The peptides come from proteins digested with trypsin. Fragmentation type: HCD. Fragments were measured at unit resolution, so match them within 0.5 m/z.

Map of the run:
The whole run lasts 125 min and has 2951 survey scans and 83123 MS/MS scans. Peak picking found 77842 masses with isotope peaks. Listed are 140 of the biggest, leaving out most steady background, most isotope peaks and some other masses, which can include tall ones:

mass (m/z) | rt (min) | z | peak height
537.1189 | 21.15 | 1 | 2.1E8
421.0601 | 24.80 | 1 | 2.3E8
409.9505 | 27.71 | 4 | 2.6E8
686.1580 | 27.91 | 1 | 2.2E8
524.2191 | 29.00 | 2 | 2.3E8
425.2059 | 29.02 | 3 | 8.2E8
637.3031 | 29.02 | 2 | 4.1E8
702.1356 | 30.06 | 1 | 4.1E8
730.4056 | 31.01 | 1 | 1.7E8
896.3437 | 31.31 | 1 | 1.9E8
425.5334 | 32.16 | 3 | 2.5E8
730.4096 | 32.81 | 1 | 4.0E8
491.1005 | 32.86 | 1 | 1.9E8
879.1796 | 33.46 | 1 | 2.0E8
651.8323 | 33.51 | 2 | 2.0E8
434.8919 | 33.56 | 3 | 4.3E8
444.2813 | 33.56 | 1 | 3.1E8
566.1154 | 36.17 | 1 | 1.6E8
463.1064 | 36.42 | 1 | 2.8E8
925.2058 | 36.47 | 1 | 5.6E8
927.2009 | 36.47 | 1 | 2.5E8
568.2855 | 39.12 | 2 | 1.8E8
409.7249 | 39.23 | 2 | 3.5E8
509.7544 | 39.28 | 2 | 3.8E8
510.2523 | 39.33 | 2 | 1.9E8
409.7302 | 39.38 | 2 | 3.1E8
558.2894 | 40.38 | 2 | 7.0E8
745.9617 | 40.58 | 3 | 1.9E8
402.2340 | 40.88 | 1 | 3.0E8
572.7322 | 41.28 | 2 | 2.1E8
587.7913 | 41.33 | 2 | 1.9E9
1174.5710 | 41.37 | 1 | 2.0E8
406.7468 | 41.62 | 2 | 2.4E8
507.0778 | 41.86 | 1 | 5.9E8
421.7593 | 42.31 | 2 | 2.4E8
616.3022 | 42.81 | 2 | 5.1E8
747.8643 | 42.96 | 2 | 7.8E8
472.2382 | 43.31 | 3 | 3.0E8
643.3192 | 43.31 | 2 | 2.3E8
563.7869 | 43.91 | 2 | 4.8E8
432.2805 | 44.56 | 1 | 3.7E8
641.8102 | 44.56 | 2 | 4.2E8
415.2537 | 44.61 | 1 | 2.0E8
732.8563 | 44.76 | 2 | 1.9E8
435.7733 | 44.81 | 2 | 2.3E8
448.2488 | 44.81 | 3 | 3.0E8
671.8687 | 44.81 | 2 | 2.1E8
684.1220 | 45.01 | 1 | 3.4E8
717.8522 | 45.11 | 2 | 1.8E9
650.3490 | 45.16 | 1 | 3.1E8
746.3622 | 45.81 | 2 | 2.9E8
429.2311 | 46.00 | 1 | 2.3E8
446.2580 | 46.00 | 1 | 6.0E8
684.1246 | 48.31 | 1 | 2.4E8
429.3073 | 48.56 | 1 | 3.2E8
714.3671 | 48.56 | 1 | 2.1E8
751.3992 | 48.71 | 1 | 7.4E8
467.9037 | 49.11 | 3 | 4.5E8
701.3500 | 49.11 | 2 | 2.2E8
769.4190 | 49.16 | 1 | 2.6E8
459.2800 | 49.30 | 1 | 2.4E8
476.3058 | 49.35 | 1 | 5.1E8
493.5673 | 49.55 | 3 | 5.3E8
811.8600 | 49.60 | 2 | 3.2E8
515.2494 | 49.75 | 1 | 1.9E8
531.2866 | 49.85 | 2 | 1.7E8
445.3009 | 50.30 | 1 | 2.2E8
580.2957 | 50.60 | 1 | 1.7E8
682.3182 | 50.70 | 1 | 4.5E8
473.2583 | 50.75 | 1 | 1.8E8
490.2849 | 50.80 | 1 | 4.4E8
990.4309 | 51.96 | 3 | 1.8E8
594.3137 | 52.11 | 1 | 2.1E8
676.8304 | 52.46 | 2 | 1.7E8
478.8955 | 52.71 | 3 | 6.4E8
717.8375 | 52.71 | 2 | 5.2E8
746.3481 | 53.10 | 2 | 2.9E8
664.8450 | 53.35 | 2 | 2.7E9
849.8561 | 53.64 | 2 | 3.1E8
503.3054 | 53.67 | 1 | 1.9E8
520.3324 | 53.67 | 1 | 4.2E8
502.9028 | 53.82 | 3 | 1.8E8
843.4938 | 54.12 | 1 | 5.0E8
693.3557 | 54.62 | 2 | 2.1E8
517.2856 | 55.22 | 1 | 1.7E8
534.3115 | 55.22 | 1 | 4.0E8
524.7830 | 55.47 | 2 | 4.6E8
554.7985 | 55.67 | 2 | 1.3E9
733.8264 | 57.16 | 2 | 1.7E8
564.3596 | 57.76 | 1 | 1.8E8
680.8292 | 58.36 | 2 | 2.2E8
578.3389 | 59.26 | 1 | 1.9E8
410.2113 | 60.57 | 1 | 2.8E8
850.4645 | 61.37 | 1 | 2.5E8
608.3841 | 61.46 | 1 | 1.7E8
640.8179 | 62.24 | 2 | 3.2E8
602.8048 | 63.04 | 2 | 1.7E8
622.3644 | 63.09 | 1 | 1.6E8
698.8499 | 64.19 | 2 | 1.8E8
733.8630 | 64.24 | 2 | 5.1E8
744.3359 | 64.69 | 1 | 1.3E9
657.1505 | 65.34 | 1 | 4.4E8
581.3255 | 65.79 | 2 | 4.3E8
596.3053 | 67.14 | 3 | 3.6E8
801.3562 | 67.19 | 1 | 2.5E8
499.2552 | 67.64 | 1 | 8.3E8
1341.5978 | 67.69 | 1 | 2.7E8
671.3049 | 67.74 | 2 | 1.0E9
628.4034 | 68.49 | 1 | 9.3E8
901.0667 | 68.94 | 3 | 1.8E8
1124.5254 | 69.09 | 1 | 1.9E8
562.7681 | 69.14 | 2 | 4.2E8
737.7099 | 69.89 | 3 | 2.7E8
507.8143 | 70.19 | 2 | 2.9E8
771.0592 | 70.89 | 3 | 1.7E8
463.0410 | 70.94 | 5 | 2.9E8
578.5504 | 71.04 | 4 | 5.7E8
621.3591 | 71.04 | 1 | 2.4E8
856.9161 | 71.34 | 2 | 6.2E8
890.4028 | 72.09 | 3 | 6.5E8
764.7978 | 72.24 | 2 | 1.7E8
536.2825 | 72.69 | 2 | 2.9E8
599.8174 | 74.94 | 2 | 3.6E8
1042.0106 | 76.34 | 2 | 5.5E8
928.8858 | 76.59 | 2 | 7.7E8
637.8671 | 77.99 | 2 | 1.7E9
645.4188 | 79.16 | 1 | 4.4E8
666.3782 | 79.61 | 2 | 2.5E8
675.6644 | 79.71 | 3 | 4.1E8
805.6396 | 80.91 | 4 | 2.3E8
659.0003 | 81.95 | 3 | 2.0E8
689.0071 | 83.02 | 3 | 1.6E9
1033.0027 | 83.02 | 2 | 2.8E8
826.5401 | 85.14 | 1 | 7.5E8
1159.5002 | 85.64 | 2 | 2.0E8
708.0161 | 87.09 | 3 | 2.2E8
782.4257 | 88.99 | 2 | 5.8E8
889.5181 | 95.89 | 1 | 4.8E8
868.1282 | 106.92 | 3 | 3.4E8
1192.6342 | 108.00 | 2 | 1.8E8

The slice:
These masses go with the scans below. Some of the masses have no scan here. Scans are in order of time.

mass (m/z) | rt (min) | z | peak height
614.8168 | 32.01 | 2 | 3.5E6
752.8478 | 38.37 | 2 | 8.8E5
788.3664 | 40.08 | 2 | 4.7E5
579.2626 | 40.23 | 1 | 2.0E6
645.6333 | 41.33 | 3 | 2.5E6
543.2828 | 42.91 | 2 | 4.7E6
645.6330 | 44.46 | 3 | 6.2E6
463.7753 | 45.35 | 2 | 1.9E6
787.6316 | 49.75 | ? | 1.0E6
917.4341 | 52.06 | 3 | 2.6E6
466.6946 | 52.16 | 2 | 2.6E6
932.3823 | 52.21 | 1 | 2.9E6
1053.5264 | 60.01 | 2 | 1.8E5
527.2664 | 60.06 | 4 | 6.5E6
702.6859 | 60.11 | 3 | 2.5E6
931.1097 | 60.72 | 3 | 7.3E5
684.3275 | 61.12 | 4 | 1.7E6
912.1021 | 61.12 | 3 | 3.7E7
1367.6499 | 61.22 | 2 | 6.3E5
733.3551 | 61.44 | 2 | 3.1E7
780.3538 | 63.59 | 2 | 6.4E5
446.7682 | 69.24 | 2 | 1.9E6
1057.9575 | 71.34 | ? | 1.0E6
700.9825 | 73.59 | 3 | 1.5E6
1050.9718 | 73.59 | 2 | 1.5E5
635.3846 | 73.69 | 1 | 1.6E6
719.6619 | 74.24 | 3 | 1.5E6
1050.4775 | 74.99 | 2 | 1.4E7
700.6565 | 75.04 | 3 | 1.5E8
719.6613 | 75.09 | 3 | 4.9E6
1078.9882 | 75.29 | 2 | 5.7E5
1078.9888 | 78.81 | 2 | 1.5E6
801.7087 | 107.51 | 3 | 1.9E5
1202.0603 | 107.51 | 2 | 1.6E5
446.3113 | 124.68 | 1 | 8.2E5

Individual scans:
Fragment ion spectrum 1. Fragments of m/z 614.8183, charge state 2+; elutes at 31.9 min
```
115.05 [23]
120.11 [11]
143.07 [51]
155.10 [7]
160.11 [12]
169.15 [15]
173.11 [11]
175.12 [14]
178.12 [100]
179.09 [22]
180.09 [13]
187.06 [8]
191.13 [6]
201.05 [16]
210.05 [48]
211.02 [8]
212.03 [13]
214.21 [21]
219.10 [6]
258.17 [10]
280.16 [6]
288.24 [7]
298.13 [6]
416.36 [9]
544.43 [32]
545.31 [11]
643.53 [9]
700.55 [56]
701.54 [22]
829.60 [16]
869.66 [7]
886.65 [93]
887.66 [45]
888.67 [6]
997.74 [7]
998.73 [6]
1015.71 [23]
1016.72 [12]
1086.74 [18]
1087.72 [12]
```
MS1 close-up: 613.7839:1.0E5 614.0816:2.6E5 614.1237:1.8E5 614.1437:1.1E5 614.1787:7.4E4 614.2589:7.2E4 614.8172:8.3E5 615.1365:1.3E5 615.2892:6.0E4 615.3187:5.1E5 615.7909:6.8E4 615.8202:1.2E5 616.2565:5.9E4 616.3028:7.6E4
Proposed sequence: AAAEGEGVQQLR - 99%
Ions assigned:
143.07	b2
175.12	y1
214.21	b3
288.24	y2
416.36	y3
544.43	y4
545.31	y4 isotope
643.53	y5
700.55	y6
701.54	y6 isotope
829.60	y7
869.66	y8-NH3
886.65	y8
887.66	y8 isotope
997.74	y9-H2O
1015.71	y9
1016.72	y9 isotope
1086.74	y10
1087.72	y10 isotope

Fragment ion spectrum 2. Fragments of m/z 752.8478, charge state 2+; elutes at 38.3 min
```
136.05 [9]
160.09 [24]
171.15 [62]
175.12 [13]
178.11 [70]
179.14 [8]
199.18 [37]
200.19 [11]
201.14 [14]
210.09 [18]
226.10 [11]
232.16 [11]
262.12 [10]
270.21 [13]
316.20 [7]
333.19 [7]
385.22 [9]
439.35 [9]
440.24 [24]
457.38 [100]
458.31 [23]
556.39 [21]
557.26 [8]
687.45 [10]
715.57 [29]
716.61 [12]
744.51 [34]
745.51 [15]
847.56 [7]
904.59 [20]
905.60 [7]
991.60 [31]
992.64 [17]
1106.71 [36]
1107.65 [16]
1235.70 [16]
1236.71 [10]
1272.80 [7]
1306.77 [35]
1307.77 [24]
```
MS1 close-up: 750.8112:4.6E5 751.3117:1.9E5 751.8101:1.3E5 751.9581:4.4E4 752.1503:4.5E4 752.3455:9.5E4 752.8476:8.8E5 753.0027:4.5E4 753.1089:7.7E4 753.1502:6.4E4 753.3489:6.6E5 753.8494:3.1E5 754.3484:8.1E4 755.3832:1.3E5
Proposed sequence: VVAEDSC[Carbamidomethyl]GMVPQGR - 99%
Ions assigned:
171.15	a2
175.12	y1
199.18	b2
232.16	y2
270.21	b3
439.35	y4-H2O
440.24	y4-NH3
457.38	y4
458.31	y4 isotope
556.39	y5
557.26	y5 isotope
687.45	y6
744.51	y7
745.51	y7 isotope
904.59	y8
905.60	y8 isotope
991.60	y9
992.64	y9 isotope
1106.71	y10
1107.65	y10 isotope
1235.70	y11
1236.71	y11 isotope
1306.77	y12
1307.77	y12 isotope

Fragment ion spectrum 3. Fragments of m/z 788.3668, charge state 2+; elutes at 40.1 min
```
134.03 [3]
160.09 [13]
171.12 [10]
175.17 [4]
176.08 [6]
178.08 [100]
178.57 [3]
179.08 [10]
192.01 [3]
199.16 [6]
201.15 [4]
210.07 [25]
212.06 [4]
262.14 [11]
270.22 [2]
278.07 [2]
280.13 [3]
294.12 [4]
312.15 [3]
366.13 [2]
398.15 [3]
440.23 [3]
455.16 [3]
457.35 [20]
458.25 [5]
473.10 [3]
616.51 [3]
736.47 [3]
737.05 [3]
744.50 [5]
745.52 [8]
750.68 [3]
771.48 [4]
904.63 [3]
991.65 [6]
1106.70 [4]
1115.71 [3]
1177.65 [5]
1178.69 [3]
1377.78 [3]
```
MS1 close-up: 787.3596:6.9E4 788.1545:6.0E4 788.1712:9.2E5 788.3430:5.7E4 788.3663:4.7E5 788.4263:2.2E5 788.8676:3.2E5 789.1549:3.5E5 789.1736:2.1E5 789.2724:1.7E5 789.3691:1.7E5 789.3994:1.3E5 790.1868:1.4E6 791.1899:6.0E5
Proposed sequence: VVAEADSC[Carbamidomethyl]GMVPQGR - 99%
Ions assigned:
171.12	a2
175.17	y1
199.16	b2
270.22	b3
440.23	y4-NH3
457.35	y4
458.25	y4 isotope
744.50	y7
904.63	y8
991.65	y9
1106.70	y10
1177.65	y11
1178.69	y11 isotope
1377.78	y13

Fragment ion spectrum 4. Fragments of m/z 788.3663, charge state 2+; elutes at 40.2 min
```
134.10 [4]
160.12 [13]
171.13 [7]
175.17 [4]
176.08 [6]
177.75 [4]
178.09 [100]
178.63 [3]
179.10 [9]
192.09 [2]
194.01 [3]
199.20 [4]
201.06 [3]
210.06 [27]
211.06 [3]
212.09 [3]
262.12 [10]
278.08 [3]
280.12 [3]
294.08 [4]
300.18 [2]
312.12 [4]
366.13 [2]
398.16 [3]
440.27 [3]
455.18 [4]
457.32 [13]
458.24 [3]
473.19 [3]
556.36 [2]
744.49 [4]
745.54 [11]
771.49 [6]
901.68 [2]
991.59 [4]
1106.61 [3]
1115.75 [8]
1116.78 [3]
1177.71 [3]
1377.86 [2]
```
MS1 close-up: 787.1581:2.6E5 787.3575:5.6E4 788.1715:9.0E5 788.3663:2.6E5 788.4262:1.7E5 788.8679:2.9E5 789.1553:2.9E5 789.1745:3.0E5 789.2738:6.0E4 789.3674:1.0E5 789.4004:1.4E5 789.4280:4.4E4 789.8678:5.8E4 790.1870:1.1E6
Same precursor as scan 3 and at about the same time. Shared peaks include that scan's b2, y1, y4, y7, y9, y10 and y11.
Proposed sequence: VVAEADSC[Carbamidomethyl]GMVPQGR - 90%
Ions assigned:
171.13	a2
175.17	y1
199.20	b2
440.27	y4-NH3
457.32	y4
458.24	y4 isotope
556.36	y5
744.49	y7
991.59	y9
1106.61	y10
1177.71	y11

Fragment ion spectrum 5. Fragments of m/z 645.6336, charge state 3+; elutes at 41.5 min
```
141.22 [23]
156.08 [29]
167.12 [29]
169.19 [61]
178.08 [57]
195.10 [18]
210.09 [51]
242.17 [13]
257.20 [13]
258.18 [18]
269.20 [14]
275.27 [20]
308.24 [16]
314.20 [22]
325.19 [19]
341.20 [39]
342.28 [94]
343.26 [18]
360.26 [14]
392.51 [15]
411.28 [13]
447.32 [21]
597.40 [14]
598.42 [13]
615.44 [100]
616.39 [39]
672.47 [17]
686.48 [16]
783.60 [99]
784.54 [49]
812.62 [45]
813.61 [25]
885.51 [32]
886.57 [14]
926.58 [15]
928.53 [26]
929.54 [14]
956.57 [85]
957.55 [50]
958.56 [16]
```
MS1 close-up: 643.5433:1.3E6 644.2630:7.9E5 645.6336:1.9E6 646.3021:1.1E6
Proposed sequence: FH[Carbamidomethyl]PDTDDAPVPAPAGDQK - 25%; alternatively [Carbamidomethyl]-FHPDTDDAPVPAPAGDQK - 15%; alternatively none of these - 60%
The peaks do not settle the modification site.
Ions assigned for the first candidate:
257.20	y2-H2O
258.18	y2-NH3
275.27	y2
308.24	y6 2+
314.20	a2
342.28	b2
392.51	y8 2+
411.28	a3
447.32	y4
597.40	y6-H2O
615.44	y6
616.39	y6 isotope
686.48	y7
783.60	y8
784.54	y8 isotope
885.51	b7
886.57	b7 isotope
928.53	a8
956.57	b8
957.55	b8 isotope

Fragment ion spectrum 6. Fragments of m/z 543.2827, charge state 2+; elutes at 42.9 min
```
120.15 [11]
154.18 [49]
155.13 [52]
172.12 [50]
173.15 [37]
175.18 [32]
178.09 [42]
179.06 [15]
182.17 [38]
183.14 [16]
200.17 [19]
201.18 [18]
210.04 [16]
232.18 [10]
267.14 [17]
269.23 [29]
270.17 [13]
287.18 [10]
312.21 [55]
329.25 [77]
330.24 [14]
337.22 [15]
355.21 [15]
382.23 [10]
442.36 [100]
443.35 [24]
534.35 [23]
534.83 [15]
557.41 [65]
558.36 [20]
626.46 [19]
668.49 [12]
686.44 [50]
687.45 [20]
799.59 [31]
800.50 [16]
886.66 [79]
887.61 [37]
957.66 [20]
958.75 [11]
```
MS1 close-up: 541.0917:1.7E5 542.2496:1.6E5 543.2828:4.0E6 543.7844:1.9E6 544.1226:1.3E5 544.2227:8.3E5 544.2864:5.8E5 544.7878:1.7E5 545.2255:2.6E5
Proposed sequence: QASLEDIPGR - 99%
Ions assigned:
172.12	a2
175.18	y1
182.17	b2-H2O
200.17	b2
232.18	y2
269.23	b3-H2O
287.18	b3
312.21	y3-NH3
329.25	y3
382.23	b4-H2O
442.36	y4
443.35	y4 isotope
534.35	precursor-H2O 2+
557.41	y5
558.36	y5 isotope
626.46	b6-H2O
668.49	y6-H2O
686.44	y6
687.45	y6 isotope
799.59	y7
800.50	y7 isotope
886.66	y8
887.61	y8 isotope
957.66	y9
958.75	y9 isotope

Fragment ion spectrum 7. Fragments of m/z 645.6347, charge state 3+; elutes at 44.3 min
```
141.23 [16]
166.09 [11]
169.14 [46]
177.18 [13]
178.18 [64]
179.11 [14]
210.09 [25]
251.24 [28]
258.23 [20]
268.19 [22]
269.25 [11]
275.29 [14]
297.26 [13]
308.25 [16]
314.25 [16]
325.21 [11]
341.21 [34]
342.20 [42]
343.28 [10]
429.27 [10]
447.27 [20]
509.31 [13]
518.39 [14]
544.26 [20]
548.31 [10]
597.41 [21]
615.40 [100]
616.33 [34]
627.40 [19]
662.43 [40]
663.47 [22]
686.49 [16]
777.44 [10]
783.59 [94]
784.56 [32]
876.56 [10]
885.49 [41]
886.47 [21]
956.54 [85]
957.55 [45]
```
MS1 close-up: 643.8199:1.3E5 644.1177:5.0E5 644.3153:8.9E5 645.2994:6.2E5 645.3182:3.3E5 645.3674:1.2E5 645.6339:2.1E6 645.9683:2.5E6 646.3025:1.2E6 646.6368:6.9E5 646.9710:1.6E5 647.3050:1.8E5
Proposed sequence: FH[Carbamidomethyl]PDTDDAPVPAPAGDQK - 40%; alternatively [Carbamidomethyl]-FHPDTDDAPVPAPAGDQK - 30%; alternatively none of these - 30%
The peaks do not settle the modification site.
Ions assigned for the first candidate:
258.23	y2-NH3
275.29	y2
308.25	y6 2+
314.25	a2
342.20	b2
429.27	y4-H2O
447.27	y4
518.39	y5
597.41	y6-H2O
615.40	y6
616.33	y6 isotope
627.40	a5
686.49	y7
783.59	y8
784.56	y8 isotope
885.49	b7
886.47	b7 isotope
956.54	b8
957.55	b8 isotope

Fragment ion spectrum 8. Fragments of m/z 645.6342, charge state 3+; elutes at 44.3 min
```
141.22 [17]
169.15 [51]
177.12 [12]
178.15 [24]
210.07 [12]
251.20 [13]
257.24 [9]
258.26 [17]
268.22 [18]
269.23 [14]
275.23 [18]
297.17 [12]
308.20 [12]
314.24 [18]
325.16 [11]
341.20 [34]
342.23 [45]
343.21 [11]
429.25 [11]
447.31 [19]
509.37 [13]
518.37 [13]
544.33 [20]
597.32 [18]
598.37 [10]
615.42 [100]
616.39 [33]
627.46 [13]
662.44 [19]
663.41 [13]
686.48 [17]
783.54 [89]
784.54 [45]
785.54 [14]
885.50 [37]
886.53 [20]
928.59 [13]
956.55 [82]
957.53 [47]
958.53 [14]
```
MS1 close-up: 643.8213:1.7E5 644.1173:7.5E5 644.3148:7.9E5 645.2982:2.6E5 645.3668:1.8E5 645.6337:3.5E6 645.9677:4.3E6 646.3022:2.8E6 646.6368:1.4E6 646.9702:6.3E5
Proposed sequence: FH[Carbamidomethyl]PDTDDAPVPAPAGDQK - 45%; alternatively [Carbamidomethyl]-FHPDTDDAPVPAPAGDQK - 30%; alternatively none of these - 25%
The peaks do not settle the modification site.
Ions assigned for the first candidate:
257.24	y2-H2O
258.26	y2-NH3
275.23	y2
314.24	a2
342.23	b2
429.25	y4-H2O
447.31	y4
518.37	y5
615.42	y6
616.39	y6 isotope
686.48	y7
783.54	y8
784.54	y8 isotope
885.50	b7
886.53	b7 isotope
956.55	b8
957.53	b8 isotope

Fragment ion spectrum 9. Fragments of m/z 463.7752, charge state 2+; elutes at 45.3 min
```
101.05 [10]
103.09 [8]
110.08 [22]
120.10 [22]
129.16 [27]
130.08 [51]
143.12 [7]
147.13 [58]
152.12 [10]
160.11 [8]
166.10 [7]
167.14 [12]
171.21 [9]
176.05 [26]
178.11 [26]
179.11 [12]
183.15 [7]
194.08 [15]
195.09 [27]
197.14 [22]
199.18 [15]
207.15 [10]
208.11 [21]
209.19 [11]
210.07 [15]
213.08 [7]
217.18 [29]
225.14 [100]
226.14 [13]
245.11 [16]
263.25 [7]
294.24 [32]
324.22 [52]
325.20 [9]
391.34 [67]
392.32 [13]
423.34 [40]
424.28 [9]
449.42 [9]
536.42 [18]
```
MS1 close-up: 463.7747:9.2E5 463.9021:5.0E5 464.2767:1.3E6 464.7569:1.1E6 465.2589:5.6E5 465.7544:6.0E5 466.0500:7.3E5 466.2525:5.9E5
Proposed sequence: SHVVIPFK - 99%
Ions assigned:
110.08	immonium H
120.10	immonium F
129.16	y1-H2O
147.13	y1
197.14	a2
207.15	b2-H2O
225.14	b2
294.24	y2
324.22	b3
391.34	y3
392.32	y3 isotope
423.34	b4
424.28	b4 isotope
536.42	b5

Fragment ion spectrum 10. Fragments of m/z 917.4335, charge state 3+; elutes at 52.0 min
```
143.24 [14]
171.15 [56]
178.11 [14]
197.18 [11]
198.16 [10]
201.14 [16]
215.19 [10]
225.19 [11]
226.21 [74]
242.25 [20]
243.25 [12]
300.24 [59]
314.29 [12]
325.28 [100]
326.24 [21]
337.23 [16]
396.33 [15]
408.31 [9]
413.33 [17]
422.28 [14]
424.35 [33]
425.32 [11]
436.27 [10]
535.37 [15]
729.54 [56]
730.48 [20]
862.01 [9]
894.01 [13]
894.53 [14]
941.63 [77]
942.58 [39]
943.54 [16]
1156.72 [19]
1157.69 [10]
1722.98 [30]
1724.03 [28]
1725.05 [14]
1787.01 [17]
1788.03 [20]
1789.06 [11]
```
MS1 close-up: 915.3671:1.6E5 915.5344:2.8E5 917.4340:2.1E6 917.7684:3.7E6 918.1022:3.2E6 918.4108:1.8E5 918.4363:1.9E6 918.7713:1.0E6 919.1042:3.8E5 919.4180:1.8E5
Proposed sequence: VAELQPQVVPQM[Oxidation]EESQPDGHLC[Carbamidomethyl]SR - 90%
Ions assigned:
143.24	a2
171.15	b2
300.24	b3
413.33	b4
422.28	y3
535.37	y4
729.54	y6
730.48	y6 isotope
894.01	y15 2+
941.63	y8
942.58	y8 isotope
1156.72	y10
1157.69	y10 isotope
1787.01	y15
1788.03	y15 isotope

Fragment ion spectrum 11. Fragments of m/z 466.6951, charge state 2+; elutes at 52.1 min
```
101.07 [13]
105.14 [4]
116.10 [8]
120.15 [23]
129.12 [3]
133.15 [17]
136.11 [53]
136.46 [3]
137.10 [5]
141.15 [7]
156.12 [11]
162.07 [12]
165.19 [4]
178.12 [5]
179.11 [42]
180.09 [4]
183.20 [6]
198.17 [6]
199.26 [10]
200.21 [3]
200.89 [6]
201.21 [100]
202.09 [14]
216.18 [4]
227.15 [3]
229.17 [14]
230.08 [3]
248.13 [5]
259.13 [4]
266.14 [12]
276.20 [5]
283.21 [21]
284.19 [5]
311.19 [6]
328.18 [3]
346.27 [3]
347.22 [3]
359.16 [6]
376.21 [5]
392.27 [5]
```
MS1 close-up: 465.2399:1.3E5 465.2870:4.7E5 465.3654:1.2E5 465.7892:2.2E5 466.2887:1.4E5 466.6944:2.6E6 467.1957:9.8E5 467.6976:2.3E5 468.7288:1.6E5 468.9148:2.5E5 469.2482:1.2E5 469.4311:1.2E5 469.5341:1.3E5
Proposed sequence: DIYFQSC[Carbamidomethyl] - 85%; alternatively none of these - 15%
Ions assigned:
120.15	immonium F
136.11	immonium Y
179.11	y1
201.21	a2
229.17	b2
248.13	y2-H2O
266.14	y2
376.21	y3-H2O
392.27	b3

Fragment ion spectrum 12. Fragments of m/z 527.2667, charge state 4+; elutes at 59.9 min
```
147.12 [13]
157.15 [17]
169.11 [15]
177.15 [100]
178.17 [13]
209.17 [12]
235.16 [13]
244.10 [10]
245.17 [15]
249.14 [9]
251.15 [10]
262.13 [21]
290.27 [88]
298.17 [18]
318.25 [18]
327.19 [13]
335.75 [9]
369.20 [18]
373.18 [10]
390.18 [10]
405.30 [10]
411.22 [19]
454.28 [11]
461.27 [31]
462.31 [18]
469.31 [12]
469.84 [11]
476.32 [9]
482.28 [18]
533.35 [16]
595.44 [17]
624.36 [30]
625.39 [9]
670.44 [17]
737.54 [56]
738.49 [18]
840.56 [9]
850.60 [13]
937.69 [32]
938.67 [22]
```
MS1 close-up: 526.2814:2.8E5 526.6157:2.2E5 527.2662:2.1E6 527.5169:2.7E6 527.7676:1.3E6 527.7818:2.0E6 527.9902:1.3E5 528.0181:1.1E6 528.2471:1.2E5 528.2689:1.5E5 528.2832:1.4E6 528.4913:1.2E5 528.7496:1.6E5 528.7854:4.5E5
Proposed sequence: LAC[Carbamidomethyl]HLPNDFTPAVHASLDK - 99%
Ions assigned:
147.12	y1
157.15	a2
245.17	y2-NH3
262.13	y2
298.17	b5 2+
327.19	b3-H2O
335.75	y6 2+
454.28	a4
461.27	b8 2+
462.31	y4
469.31	y9 2+
482.28	b4
533.35	y5
595.44	b5
670.44	y6
840.56	y8
937.69	y9
938.67	y9 isotope

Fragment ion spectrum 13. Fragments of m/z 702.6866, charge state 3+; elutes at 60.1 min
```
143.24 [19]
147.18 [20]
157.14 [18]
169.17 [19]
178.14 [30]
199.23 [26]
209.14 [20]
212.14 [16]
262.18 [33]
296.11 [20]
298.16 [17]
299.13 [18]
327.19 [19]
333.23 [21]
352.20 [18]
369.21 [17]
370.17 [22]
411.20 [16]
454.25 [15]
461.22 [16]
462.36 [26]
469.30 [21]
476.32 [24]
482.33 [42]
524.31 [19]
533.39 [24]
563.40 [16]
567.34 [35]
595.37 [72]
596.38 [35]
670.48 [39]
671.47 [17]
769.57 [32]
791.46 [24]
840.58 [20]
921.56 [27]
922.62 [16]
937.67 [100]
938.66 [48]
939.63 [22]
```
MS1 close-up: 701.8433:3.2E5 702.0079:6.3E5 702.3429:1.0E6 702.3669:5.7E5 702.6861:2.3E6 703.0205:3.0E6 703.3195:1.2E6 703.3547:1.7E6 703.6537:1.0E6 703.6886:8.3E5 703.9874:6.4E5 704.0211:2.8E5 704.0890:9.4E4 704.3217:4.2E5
Same neutral mass as scan 12, in a different charge state and at about the same time. The peaks in common include that scan's y1, y2, y4, y5, y6, y8, y9 and y9 2+.
Proposed sequence: LAC[Carbamidomethyl]HLPNDFTPAVHASLDK - 99%
Ions assigned:
147.18	y1
262.18	y2
462.36	y4
469.30	y9 2+
482.33	b4
533.39	y5
595.37	b5
596.38	b5 isotope
670.48	y6
671.47	y6 isotope
769.57	y7
840.58	y8
921.56	b8
922.62	b8 isotope
937.67	y9
938.66	y9 isotope

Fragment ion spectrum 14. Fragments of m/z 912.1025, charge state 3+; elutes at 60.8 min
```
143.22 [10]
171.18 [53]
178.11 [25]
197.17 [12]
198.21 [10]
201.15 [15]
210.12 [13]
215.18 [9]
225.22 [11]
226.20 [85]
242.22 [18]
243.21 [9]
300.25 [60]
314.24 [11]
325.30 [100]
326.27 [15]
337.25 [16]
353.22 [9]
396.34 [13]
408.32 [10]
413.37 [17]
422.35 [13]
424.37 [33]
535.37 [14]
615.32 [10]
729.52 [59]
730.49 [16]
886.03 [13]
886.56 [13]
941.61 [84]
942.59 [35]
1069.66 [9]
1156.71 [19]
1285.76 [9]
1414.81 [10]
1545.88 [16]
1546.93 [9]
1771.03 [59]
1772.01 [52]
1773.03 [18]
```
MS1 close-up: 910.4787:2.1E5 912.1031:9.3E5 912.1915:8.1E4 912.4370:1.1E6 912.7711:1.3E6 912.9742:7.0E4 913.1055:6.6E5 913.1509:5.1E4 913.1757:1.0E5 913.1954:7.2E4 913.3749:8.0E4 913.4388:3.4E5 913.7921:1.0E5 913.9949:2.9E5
Against scan 10, this peptide measures about 15.99 Da lighter. Recurring here: that scan's b2, b3, b4, y3, y4, y6, y8 and y10. Moved by the same mass, divided by the ion's charge: that scan's y15 to 1771.03, y15 2+ to 886.03.
Proposed sequence: VAELQPQVVPQMEESQPDGHLC[Carbamidomethyl]SR - 99%
Ions assigned:
143.22	a2
171.18	b2
300.25	b3
413.37	b4
422.35	y3
535.37	y4
729.52	y6
730.49	y6 isotope
886.03	y15 2+
941.61	y8
942.59	y8 isotope
1069.66	y9
1156.71	y10
1285.76	y11
1414.81	y12
1545.88	y13
1546.93	y13 isotope
1771.03	y15
1772.01	y15 isotope

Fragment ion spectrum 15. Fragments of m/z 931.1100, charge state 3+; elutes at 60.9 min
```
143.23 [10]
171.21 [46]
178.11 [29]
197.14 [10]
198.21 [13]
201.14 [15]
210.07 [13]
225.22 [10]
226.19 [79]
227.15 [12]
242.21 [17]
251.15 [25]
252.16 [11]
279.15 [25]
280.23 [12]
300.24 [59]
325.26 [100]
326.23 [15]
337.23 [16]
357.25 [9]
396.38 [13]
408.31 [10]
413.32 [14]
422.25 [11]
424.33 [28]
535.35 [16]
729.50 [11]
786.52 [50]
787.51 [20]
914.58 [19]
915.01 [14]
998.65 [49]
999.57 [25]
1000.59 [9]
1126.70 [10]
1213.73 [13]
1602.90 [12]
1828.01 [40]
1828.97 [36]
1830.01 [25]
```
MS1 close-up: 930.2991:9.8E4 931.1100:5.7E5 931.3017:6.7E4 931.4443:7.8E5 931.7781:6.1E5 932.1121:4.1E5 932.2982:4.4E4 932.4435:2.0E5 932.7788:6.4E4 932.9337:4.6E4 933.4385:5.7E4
Relative to scan 14, the neutral mass is about 57.02 Da heavier. Shared peaks include that scan's b2, b3, b4, y3 and y4. Shifted by that mass: scan 14's y6 to 786.52, y8 to 998.65, y9 to 1126.70, y10 to 1213.73, y13 to 1602.90.
Proposed sequence: VAELQPQVVPQMEESQPDGH[Carbamidomethyl]LC[Carbamidomethyl]SR - 85%; alternatively none of these - 15%
Ions assigned:
143.23	a2
171.21	b2
300.24	b3
413.32	b4
422.25	y3
535.35	y4
729.50	y5
786.52	y6
787.51	y6 isotope
914.58	y15 2+
998.65	y8
999.57	y8 isotope
1126.70	y9
1213.73	y10
1602.90	y13
1828.01	y15
1828.97	y15 isotope

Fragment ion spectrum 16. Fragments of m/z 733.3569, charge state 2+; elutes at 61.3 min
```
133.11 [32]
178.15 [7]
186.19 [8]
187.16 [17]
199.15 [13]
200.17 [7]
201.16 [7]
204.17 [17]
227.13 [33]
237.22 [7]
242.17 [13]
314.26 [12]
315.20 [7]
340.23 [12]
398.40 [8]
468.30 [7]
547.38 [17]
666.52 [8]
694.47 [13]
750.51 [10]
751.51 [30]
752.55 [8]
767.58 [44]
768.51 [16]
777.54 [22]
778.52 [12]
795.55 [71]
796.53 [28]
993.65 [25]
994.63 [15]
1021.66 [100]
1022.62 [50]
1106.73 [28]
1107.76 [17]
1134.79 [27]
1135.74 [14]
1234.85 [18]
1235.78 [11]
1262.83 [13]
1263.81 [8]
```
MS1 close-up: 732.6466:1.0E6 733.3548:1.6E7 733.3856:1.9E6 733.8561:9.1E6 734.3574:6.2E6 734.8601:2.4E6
Proposed sequence: RFGGEFTPELQAN - 99%
Ions assigned:
133.11	y1
186.19	y2-H2O
187.16	y2-NH3
204.17	y2
314.26	y3-H2O
398.40	b7 2+
547.38	b5
666.52	a6
694.47	b6
777.54	b7-H2O
795.55	b7
796.53	b7 isotope
993.65	a9
1021.66	b9
1022.62	b9 isotope
1106.73	a10
1134.79	b10
1135.74	b10 isotope
1234.85	a11
1262.83	b11
1263.81	b11 isotope

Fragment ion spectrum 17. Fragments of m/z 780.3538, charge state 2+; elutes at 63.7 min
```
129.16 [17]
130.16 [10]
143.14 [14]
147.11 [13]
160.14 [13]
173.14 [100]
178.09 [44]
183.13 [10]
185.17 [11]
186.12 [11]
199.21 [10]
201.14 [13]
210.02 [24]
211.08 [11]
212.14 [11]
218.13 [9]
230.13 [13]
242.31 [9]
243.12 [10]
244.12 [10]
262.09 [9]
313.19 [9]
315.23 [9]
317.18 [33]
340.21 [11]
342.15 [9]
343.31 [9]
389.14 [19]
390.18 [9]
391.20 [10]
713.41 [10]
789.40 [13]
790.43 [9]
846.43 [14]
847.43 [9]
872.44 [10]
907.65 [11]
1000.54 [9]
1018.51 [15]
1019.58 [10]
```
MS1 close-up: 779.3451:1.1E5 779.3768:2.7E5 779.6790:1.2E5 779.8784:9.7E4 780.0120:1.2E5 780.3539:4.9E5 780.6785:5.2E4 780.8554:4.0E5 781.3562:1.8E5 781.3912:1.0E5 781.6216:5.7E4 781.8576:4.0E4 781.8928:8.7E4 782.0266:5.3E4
Proposed sequence: C[Carbamidomethyl]GVLDDETQLAGGAGP - 90%
Ions assigned:
173.14	y2
218.13	b2
317.18	b3
340.21	y5-H2O
789.40	b7
872.44	b8-H2O
1000.54	b9-H2O
1018.51	b9
1019.58	b9 isotope

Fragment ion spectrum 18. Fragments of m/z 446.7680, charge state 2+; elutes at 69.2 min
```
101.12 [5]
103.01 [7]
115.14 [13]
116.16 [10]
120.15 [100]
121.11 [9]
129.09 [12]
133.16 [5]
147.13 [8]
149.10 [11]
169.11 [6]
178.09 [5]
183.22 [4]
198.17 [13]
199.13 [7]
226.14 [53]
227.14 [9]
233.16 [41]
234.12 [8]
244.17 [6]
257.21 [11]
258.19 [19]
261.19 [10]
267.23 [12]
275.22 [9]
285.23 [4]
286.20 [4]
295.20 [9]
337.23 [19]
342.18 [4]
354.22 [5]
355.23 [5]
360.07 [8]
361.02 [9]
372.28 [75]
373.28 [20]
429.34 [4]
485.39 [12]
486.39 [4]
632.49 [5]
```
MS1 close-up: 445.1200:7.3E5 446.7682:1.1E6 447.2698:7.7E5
Proposed sequence: IFFLPQK - 99%
Ions assigned:
120.15	immonium F
147.13	y1
233.16	a2
244.17	b2-NH3
257.21	y2-H2O
258.19	y2-NH3
261.19	b2
275.22	y2
354.22	y3-H2O
372.28	y3
373.28	y3 isotope
485.39	y4
486.39	y4 isotope
632.49	y5

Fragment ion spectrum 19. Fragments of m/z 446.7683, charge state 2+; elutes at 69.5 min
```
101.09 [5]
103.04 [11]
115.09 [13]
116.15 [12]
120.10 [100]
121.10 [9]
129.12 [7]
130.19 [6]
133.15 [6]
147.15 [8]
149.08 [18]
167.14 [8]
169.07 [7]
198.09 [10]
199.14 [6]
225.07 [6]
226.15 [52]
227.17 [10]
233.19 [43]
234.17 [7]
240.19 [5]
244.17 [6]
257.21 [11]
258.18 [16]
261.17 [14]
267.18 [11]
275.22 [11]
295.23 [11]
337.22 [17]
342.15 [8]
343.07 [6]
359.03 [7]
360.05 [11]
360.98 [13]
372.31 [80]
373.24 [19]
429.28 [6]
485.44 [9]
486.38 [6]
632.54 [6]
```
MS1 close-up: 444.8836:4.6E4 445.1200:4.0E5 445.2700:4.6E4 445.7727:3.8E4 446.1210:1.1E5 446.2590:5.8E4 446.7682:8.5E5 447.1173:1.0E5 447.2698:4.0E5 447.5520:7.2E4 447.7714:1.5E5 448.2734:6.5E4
The same precursor as scan 18 and at about the same time. Recurring here: that scan's b2, y1, y2, y3, y4 and y5.
Proposed sequence: IFFLPQK - 99%
Ions assigned:
120.10	immonium F
129.12	y1-H2O
147.15	y1
233.19	a2
244.17	b2-NH3
257.21	y2-H2O
258.18	y2-NH3
261.17	b2
275.22	y2
372.31	y3
373.24	y3 isotope
485.44	y4
632.54	y5

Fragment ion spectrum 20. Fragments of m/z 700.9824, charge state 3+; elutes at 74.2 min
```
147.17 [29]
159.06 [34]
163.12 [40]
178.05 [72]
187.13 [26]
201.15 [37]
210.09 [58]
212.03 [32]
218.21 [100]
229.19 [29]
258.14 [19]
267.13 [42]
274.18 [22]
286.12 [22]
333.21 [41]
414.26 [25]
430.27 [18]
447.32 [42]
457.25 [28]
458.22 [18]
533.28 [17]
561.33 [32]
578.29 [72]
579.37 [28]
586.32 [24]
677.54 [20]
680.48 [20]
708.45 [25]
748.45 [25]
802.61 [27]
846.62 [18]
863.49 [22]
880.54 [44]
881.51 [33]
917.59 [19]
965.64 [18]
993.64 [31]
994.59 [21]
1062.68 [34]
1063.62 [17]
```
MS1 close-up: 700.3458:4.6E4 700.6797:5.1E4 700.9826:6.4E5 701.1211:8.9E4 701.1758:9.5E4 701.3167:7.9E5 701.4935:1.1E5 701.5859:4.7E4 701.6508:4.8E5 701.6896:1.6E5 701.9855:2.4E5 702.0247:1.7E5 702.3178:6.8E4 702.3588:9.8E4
Proposed sequence: FFEHFGDLSSADAVMNN[Deamidated]AK - 95%
Ions assigned:
147.17	y1
201.15	y2-NH3
218.21	y2
267.13	a2
333.21	y3
430.27	y4-NH3
447.32	y4
533.28	a4
561.33	b4
578.29	y5
579.37	y5 isotope
677.54	b12 2+ or y6
708.45	b5
748.45	y7
863.49	y8
880.54	b7
993.64	b8
994.59	b8 isotope

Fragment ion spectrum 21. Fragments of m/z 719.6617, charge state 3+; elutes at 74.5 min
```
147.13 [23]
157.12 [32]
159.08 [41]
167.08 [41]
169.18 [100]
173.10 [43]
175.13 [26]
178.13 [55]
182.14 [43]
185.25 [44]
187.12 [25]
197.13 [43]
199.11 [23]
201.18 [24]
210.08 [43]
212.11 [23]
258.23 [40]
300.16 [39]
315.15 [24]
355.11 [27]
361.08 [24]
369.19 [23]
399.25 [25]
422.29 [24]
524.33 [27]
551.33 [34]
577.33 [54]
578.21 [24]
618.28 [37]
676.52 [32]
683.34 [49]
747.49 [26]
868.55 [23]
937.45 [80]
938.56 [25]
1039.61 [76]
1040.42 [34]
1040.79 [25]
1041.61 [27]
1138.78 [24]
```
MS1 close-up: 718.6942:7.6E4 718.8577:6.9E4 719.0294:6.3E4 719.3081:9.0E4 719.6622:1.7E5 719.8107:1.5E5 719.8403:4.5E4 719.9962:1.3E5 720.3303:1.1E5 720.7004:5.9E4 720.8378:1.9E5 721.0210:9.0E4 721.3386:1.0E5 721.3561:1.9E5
Proposed sequence: [Carbamidomethyl]-FFEHFGDLSSADAVMNNAK - 30%; alternatively FFEH[Carbamidomethyl]FGDLSSADAVMNNAK - 5%; alternatively none of these - 65%
The peaks do not settle the modification site.
Ions assigned for the first candidate:
147.13	y1
201.18	y2-NH3
315.15	y3-NH3
577.33	y5
578.21	y5 isotope
618.28	b4
676.52	y6
747.49	y7
937.45	b7
938.56	b7 isotope

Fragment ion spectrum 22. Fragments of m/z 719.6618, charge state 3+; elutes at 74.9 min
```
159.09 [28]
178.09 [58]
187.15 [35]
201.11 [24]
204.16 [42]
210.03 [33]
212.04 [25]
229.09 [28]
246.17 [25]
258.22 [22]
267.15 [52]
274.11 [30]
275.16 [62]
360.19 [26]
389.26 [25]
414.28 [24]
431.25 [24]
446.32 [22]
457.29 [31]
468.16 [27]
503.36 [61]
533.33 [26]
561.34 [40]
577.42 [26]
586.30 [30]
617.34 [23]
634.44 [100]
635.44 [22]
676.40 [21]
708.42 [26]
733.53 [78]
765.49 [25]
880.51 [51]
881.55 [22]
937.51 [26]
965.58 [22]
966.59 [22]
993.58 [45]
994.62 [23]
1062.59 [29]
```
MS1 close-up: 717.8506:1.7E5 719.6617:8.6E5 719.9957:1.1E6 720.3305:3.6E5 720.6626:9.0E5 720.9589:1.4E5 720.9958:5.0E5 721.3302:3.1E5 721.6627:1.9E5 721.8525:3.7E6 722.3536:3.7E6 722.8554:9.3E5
Proposed sequence: no reliable match

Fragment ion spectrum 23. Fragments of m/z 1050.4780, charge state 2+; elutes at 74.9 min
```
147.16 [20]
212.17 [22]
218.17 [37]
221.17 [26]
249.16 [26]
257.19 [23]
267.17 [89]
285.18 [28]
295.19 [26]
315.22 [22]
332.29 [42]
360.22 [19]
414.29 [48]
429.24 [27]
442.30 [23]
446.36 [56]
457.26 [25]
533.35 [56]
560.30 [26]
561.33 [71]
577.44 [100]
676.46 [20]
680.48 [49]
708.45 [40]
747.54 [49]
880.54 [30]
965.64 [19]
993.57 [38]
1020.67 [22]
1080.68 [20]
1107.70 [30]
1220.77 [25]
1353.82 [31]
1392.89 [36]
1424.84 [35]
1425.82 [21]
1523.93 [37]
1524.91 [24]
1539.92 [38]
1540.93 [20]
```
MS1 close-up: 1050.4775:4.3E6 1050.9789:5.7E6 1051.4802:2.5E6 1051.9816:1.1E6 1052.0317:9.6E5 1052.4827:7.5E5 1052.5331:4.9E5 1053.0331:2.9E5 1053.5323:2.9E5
Compared with scan 20, the neutral mass is about 0.98 Da lighter. Shared peaks include scan 20's b4, b5, b7, b8, y1 and y2.
Proposed sequence: FFEHFGDLSSADAVMNNAK - 99%
Ions assigned:
147.16	y1
218.17	y2
267.17	a2
295.19	b2
315.22	y3-NH3
332.29	y3
429.24	y4-NH3
446.36	y4
533.35	a4
560.30	y5-NH3
561.33	b4
577.44	y5
676.46	y6
680.48	a5
708.45	b5
747.54	y7
880.54	b7
965.64	a8
993.57	b8
1020.67	y10
1080.68	b9
1107.70	y11
1220.77	y12
1353.82	b12
1392.89	y14
1424.84	b13
1425.82	b13 isotope
1523.93	b14
1524.91	b14 isotope
1539.92	y15
1540.93	y15 isotope

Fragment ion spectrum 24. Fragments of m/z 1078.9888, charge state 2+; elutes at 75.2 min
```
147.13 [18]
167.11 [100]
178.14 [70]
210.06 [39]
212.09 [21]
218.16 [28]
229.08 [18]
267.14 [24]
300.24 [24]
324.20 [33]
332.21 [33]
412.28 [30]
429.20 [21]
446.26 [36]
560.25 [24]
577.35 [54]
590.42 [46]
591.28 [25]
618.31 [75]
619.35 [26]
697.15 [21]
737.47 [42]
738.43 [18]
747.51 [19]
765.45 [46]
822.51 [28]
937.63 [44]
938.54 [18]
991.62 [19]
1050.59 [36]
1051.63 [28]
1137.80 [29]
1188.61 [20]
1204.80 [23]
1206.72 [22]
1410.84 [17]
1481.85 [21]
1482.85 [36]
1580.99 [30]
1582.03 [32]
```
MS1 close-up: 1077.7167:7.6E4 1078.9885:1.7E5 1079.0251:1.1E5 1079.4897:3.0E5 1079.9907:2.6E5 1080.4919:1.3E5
Proposed sequence: FFEH[Carbamidomethyl]FGDLSSADAVMNNAK - 45%; alternatively [Carbamidomethyl]-FFEHFGDLSSADAVMNNAK - 15%; alternatively FFE[Carbamidomethyl]HFGDLSSADAVMNNAK - 15%; alternatively none of these - 25%
The peaks do not settle the modification site.
Ions assigned for the first candidate:
147.13	y1
218.16	y2
267.14	a2
332.21	y3
429.20	y4-NH3
446.26	y4
560.25	y5-NH3 or b9-H2O 2+
577.35	y5
590.42	a4
618.31	b4
619.35	b4 isotope
697.15	y14 2+ or b12-H2O 2+
737.47	a5
747.51	y7
765.45	b5
822.51	b6
937.63	b7
938.54	b7 isotope
1050.59	b8
1051.63	b8 isotope
1137.80	b9
1206.72	b10-H2O
1410.84	b12
1481.85	b13
1580.99	b14
1582.03	b14 isotope

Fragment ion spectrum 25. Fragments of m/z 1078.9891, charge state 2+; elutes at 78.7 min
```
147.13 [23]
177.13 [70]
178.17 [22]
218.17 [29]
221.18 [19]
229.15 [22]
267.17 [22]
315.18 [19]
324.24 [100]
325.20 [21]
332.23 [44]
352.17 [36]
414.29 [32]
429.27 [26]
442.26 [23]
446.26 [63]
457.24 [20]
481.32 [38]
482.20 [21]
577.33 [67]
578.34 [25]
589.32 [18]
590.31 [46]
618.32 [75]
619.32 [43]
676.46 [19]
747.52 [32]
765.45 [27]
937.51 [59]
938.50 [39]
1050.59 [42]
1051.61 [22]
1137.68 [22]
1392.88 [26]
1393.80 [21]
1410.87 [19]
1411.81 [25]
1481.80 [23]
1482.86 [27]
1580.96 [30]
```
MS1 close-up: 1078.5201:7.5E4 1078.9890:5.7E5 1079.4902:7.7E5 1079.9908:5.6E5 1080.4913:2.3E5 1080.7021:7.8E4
Compared with scan 23, the neutral mass is about 57.02 Da heavier. The peaks in common include scan 23's y1, y2, y3, y4, y5, y6, y7 and y14. Shifted by that mass: that scan's b2 to 352.17, b4 to 618.32, b5 to 765.45, b7 to 937.51, b8 to 1050.59.
Proposed sequence: [Carbamidomethyl]-FFEHFGDLSSADAVMNNAK - 65%; alternatively none of these - 35%
Ions assigned:
147.13	y1
177.13	a1
218.17	y2
315.18	y3-NH3
324.24	a2
332.23	y3
352.17	b2
429.27	y4-NH3
446.26	y4
481.32	b3
577.33	y5
578.34	y5 isotope
590.31	a4
618.32	b4
676.46	y6
747.52	y7
765.45	b5
937.51	b7
938.50	b7 isotope
1050.59	b8
1051.61	b8 isotope
1137.68	b9
1392.88	y14
1393.80	y14 isotope
1410.87	b12
1481.80	b13
1580.96	b14

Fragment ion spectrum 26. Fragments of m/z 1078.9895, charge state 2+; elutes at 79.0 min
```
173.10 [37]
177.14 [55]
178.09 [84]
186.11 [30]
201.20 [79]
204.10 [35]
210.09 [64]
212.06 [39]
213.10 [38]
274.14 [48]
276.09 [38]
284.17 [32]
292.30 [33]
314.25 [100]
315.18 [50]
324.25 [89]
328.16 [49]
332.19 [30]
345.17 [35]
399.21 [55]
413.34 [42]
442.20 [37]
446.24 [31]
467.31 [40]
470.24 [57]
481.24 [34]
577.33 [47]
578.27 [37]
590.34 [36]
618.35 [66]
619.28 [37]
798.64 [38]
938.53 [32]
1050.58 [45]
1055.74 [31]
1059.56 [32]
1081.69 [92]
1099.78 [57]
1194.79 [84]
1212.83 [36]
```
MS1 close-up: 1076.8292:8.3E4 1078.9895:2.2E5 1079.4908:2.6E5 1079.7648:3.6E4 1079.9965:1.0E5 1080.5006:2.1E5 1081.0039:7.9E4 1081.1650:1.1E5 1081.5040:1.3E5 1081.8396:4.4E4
Proposed sequence: [Carbamidomethyl]-FFEHFGDLSSADAVMNNAK - 20%; alternatively FFE[Carbamidomethyl]HFGDLSSADAVMNNAK - 10%; alternatively none of these - 70%
The peaks do not settle the modification site.
Ions assigned for the first candidate:
177.14	a1
314.25	y3-H2O
324.25	a2
332.19	y3
446.24	y4
467.31	y9 2+
481.24	b3
577.33	y5
618.35	b4
1050.58	b8

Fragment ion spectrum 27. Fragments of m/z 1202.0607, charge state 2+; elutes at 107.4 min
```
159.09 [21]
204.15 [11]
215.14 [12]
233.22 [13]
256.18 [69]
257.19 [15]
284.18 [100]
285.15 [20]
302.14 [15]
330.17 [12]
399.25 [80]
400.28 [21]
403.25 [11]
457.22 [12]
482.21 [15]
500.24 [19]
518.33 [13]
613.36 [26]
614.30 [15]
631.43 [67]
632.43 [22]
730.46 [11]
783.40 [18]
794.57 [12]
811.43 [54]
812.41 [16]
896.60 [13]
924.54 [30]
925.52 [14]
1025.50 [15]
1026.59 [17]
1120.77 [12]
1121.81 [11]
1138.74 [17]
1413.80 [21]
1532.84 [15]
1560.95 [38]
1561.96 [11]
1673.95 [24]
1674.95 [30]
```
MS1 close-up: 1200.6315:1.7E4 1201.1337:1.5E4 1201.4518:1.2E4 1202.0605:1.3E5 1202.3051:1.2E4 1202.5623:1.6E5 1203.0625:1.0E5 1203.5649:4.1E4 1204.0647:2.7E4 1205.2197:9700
Proposed sequence: AEGNGNMHITLC[Carbamidomethyl]DFIVPWDTL - 90%
Ions assigned:
159.09	immonium W
215.14	y2-H2O
233.22	y2
613.36	y5-H2O
631.43	y5
632.43	y5 isotope
730.46	y6
783.40	a8
794.57	b8-NH3
811.43	b8
812.41	b8 isotope
896.60	a9
924.54	b9
925.52	b9 isotope
1025.50	b10
1120.77	b11-H2O
1138.74	b11
1413.80	b13
1532.84	a14
1560.95	b14
1561.96	b14 isotope
1673.95	b15
1674.95	b15 isotope

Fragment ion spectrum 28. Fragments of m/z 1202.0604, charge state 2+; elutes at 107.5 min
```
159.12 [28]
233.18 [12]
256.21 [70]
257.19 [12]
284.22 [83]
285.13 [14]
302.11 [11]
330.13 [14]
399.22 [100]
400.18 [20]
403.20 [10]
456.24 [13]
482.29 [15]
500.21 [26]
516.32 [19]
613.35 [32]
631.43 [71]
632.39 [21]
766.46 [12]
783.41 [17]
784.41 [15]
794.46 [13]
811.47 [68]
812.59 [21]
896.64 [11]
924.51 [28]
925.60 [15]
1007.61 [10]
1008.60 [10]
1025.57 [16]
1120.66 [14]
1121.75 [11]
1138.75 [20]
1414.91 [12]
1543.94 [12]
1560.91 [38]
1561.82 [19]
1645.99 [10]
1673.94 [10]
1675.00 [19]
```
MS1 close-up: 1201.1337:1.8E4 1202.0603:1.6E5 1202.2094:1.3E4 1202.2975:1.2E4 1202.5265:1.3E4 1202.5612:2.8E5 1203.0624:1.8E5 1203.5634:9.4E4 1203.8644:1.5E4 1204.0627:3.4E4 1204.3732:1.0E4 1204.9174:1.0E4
The same precursor as scan 27 and at about the same time. The peaks in common include that scan's b8, b9, b10, b11, b14, b15, y2 and y5.
Proposed sequence: AEGNGNMHITLC[Carbamidomethyl]DFIVPWDTL - 90%
Ions assigned:
159.12	immonium W
233.18	y2
516.32	y4-H2O
613.35	y5-H2O
631.43	y5
632.39	y5 isotope
783.41	a8
794.46	b8-NH3
811.47	b8
812.59	b8 isotope
896.64	a9
924.51	b9
925.60	b9 isotope
1007.61	b10-H2O or y17-H2O 2+
1025.57	b10
1120.66	b11-H2O
1121.75	b11-H2O isotope
1138.75	b11
1560.91	b14
1561.82	b14 isotope
1673.94	b15

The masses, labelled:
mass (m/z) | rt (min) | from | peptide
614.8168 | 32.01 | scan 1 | AAAEGEGVQQLR
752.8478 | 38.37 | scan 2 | VVAEDSC[Carbamidomethyl]GMVPQGR
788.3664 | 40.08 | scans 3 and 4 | VVAEADSC[Carbamidomethyl]GMVPQGR
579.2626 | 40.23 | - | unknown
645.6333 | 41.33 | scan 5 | FH[Carbamidomethyl]PDTDDAPVPAPAGDQK (only a guess)
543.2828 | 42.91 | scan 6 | QASLEDIPGR
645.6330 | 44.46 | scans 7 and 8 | FH[Carbamidomethyl]PDTDDAPVPAPAGDQK (only a guess)
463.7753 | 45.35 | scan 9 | SHVVIPFK
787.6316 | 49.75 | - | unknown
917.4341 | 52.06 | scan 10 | VAELQPQVVPQM[Oxidation]EESQPDGHLC[Carbamidomethyl]SR
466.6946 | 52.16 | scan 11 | DIYFQSC[Carbamidomethyl]
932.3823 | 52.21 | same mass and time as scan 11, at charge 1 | DIYFQSC[Carbamidomethyl]
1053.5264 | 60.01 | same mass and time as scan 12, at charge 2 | LAC[Carbamidomethyl]HLPNDFTPAVHASLDK
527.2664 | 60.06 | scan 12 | LAC[Carbamidomethyl]HLPNDFTPAVHASLDK
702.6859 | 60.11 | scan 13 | LAC[Carbamidomethyl]HLPNDFTPAVHASLDK
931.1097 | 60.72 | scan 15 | VAELQPQVVPQMEESQPDGH[Carbamidomethyl]LC[Carbamidomethyl]SR
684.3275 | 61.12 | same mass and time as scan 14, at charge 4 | VAELQPQVVPQMEESQPDGHLC[Carbamidomethyl]SR
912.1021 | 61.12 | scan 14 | VAELQPQVVPQMEESQPDGHLC[Carbamidomethyl]SR
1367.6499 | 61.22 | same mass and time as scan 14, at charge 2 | VAELQPQVVPQMEESQPDGHLC[Carbamidomethyl]SR
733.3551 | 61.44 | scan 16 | RFGGEFTPELQAN
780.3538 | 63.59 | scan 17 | C[Carbamidomethyl]GVLDDETQLAGGAGP
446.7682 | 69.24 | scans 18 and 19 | IFFLPQK
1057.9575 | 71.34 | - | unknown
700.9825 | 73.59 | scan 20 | FFEHFGDLSSADAVMNN[Deamidated]AK
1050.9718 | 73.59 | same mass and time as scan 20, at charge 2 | FFEHFGDLSSADAVMNN[Deamidated]AK
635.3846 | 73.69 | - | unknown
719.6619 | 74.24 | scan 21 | [Carbamidomethyl]-FFEHFGDLSSADAVMNNAK (only a guess)
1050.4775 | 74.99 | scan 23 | FFEHFGDLSSADAVMNNAK
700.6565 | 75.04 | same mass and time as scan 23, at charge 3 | FFEHFGDLSSADAVMNNAK
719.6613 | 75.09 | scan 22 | unknown
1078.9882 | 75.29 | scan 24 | FFEH[Carbamidomethyl]FGDLSSADAVMNNAK (only a guess)
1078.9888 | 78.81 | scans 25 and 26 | [Carbamidomethyl]-FFEHFGDLSSADAVMNNAK (uncertain)
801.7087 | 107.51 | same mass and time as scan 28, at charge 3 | AEGNGNMHITLC[Carbamidomethyl]DFIVPWDTL
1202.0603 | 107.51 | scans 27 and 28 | AEGNGNMHITLC[Carbamidomethyl]DFIVPWDTL
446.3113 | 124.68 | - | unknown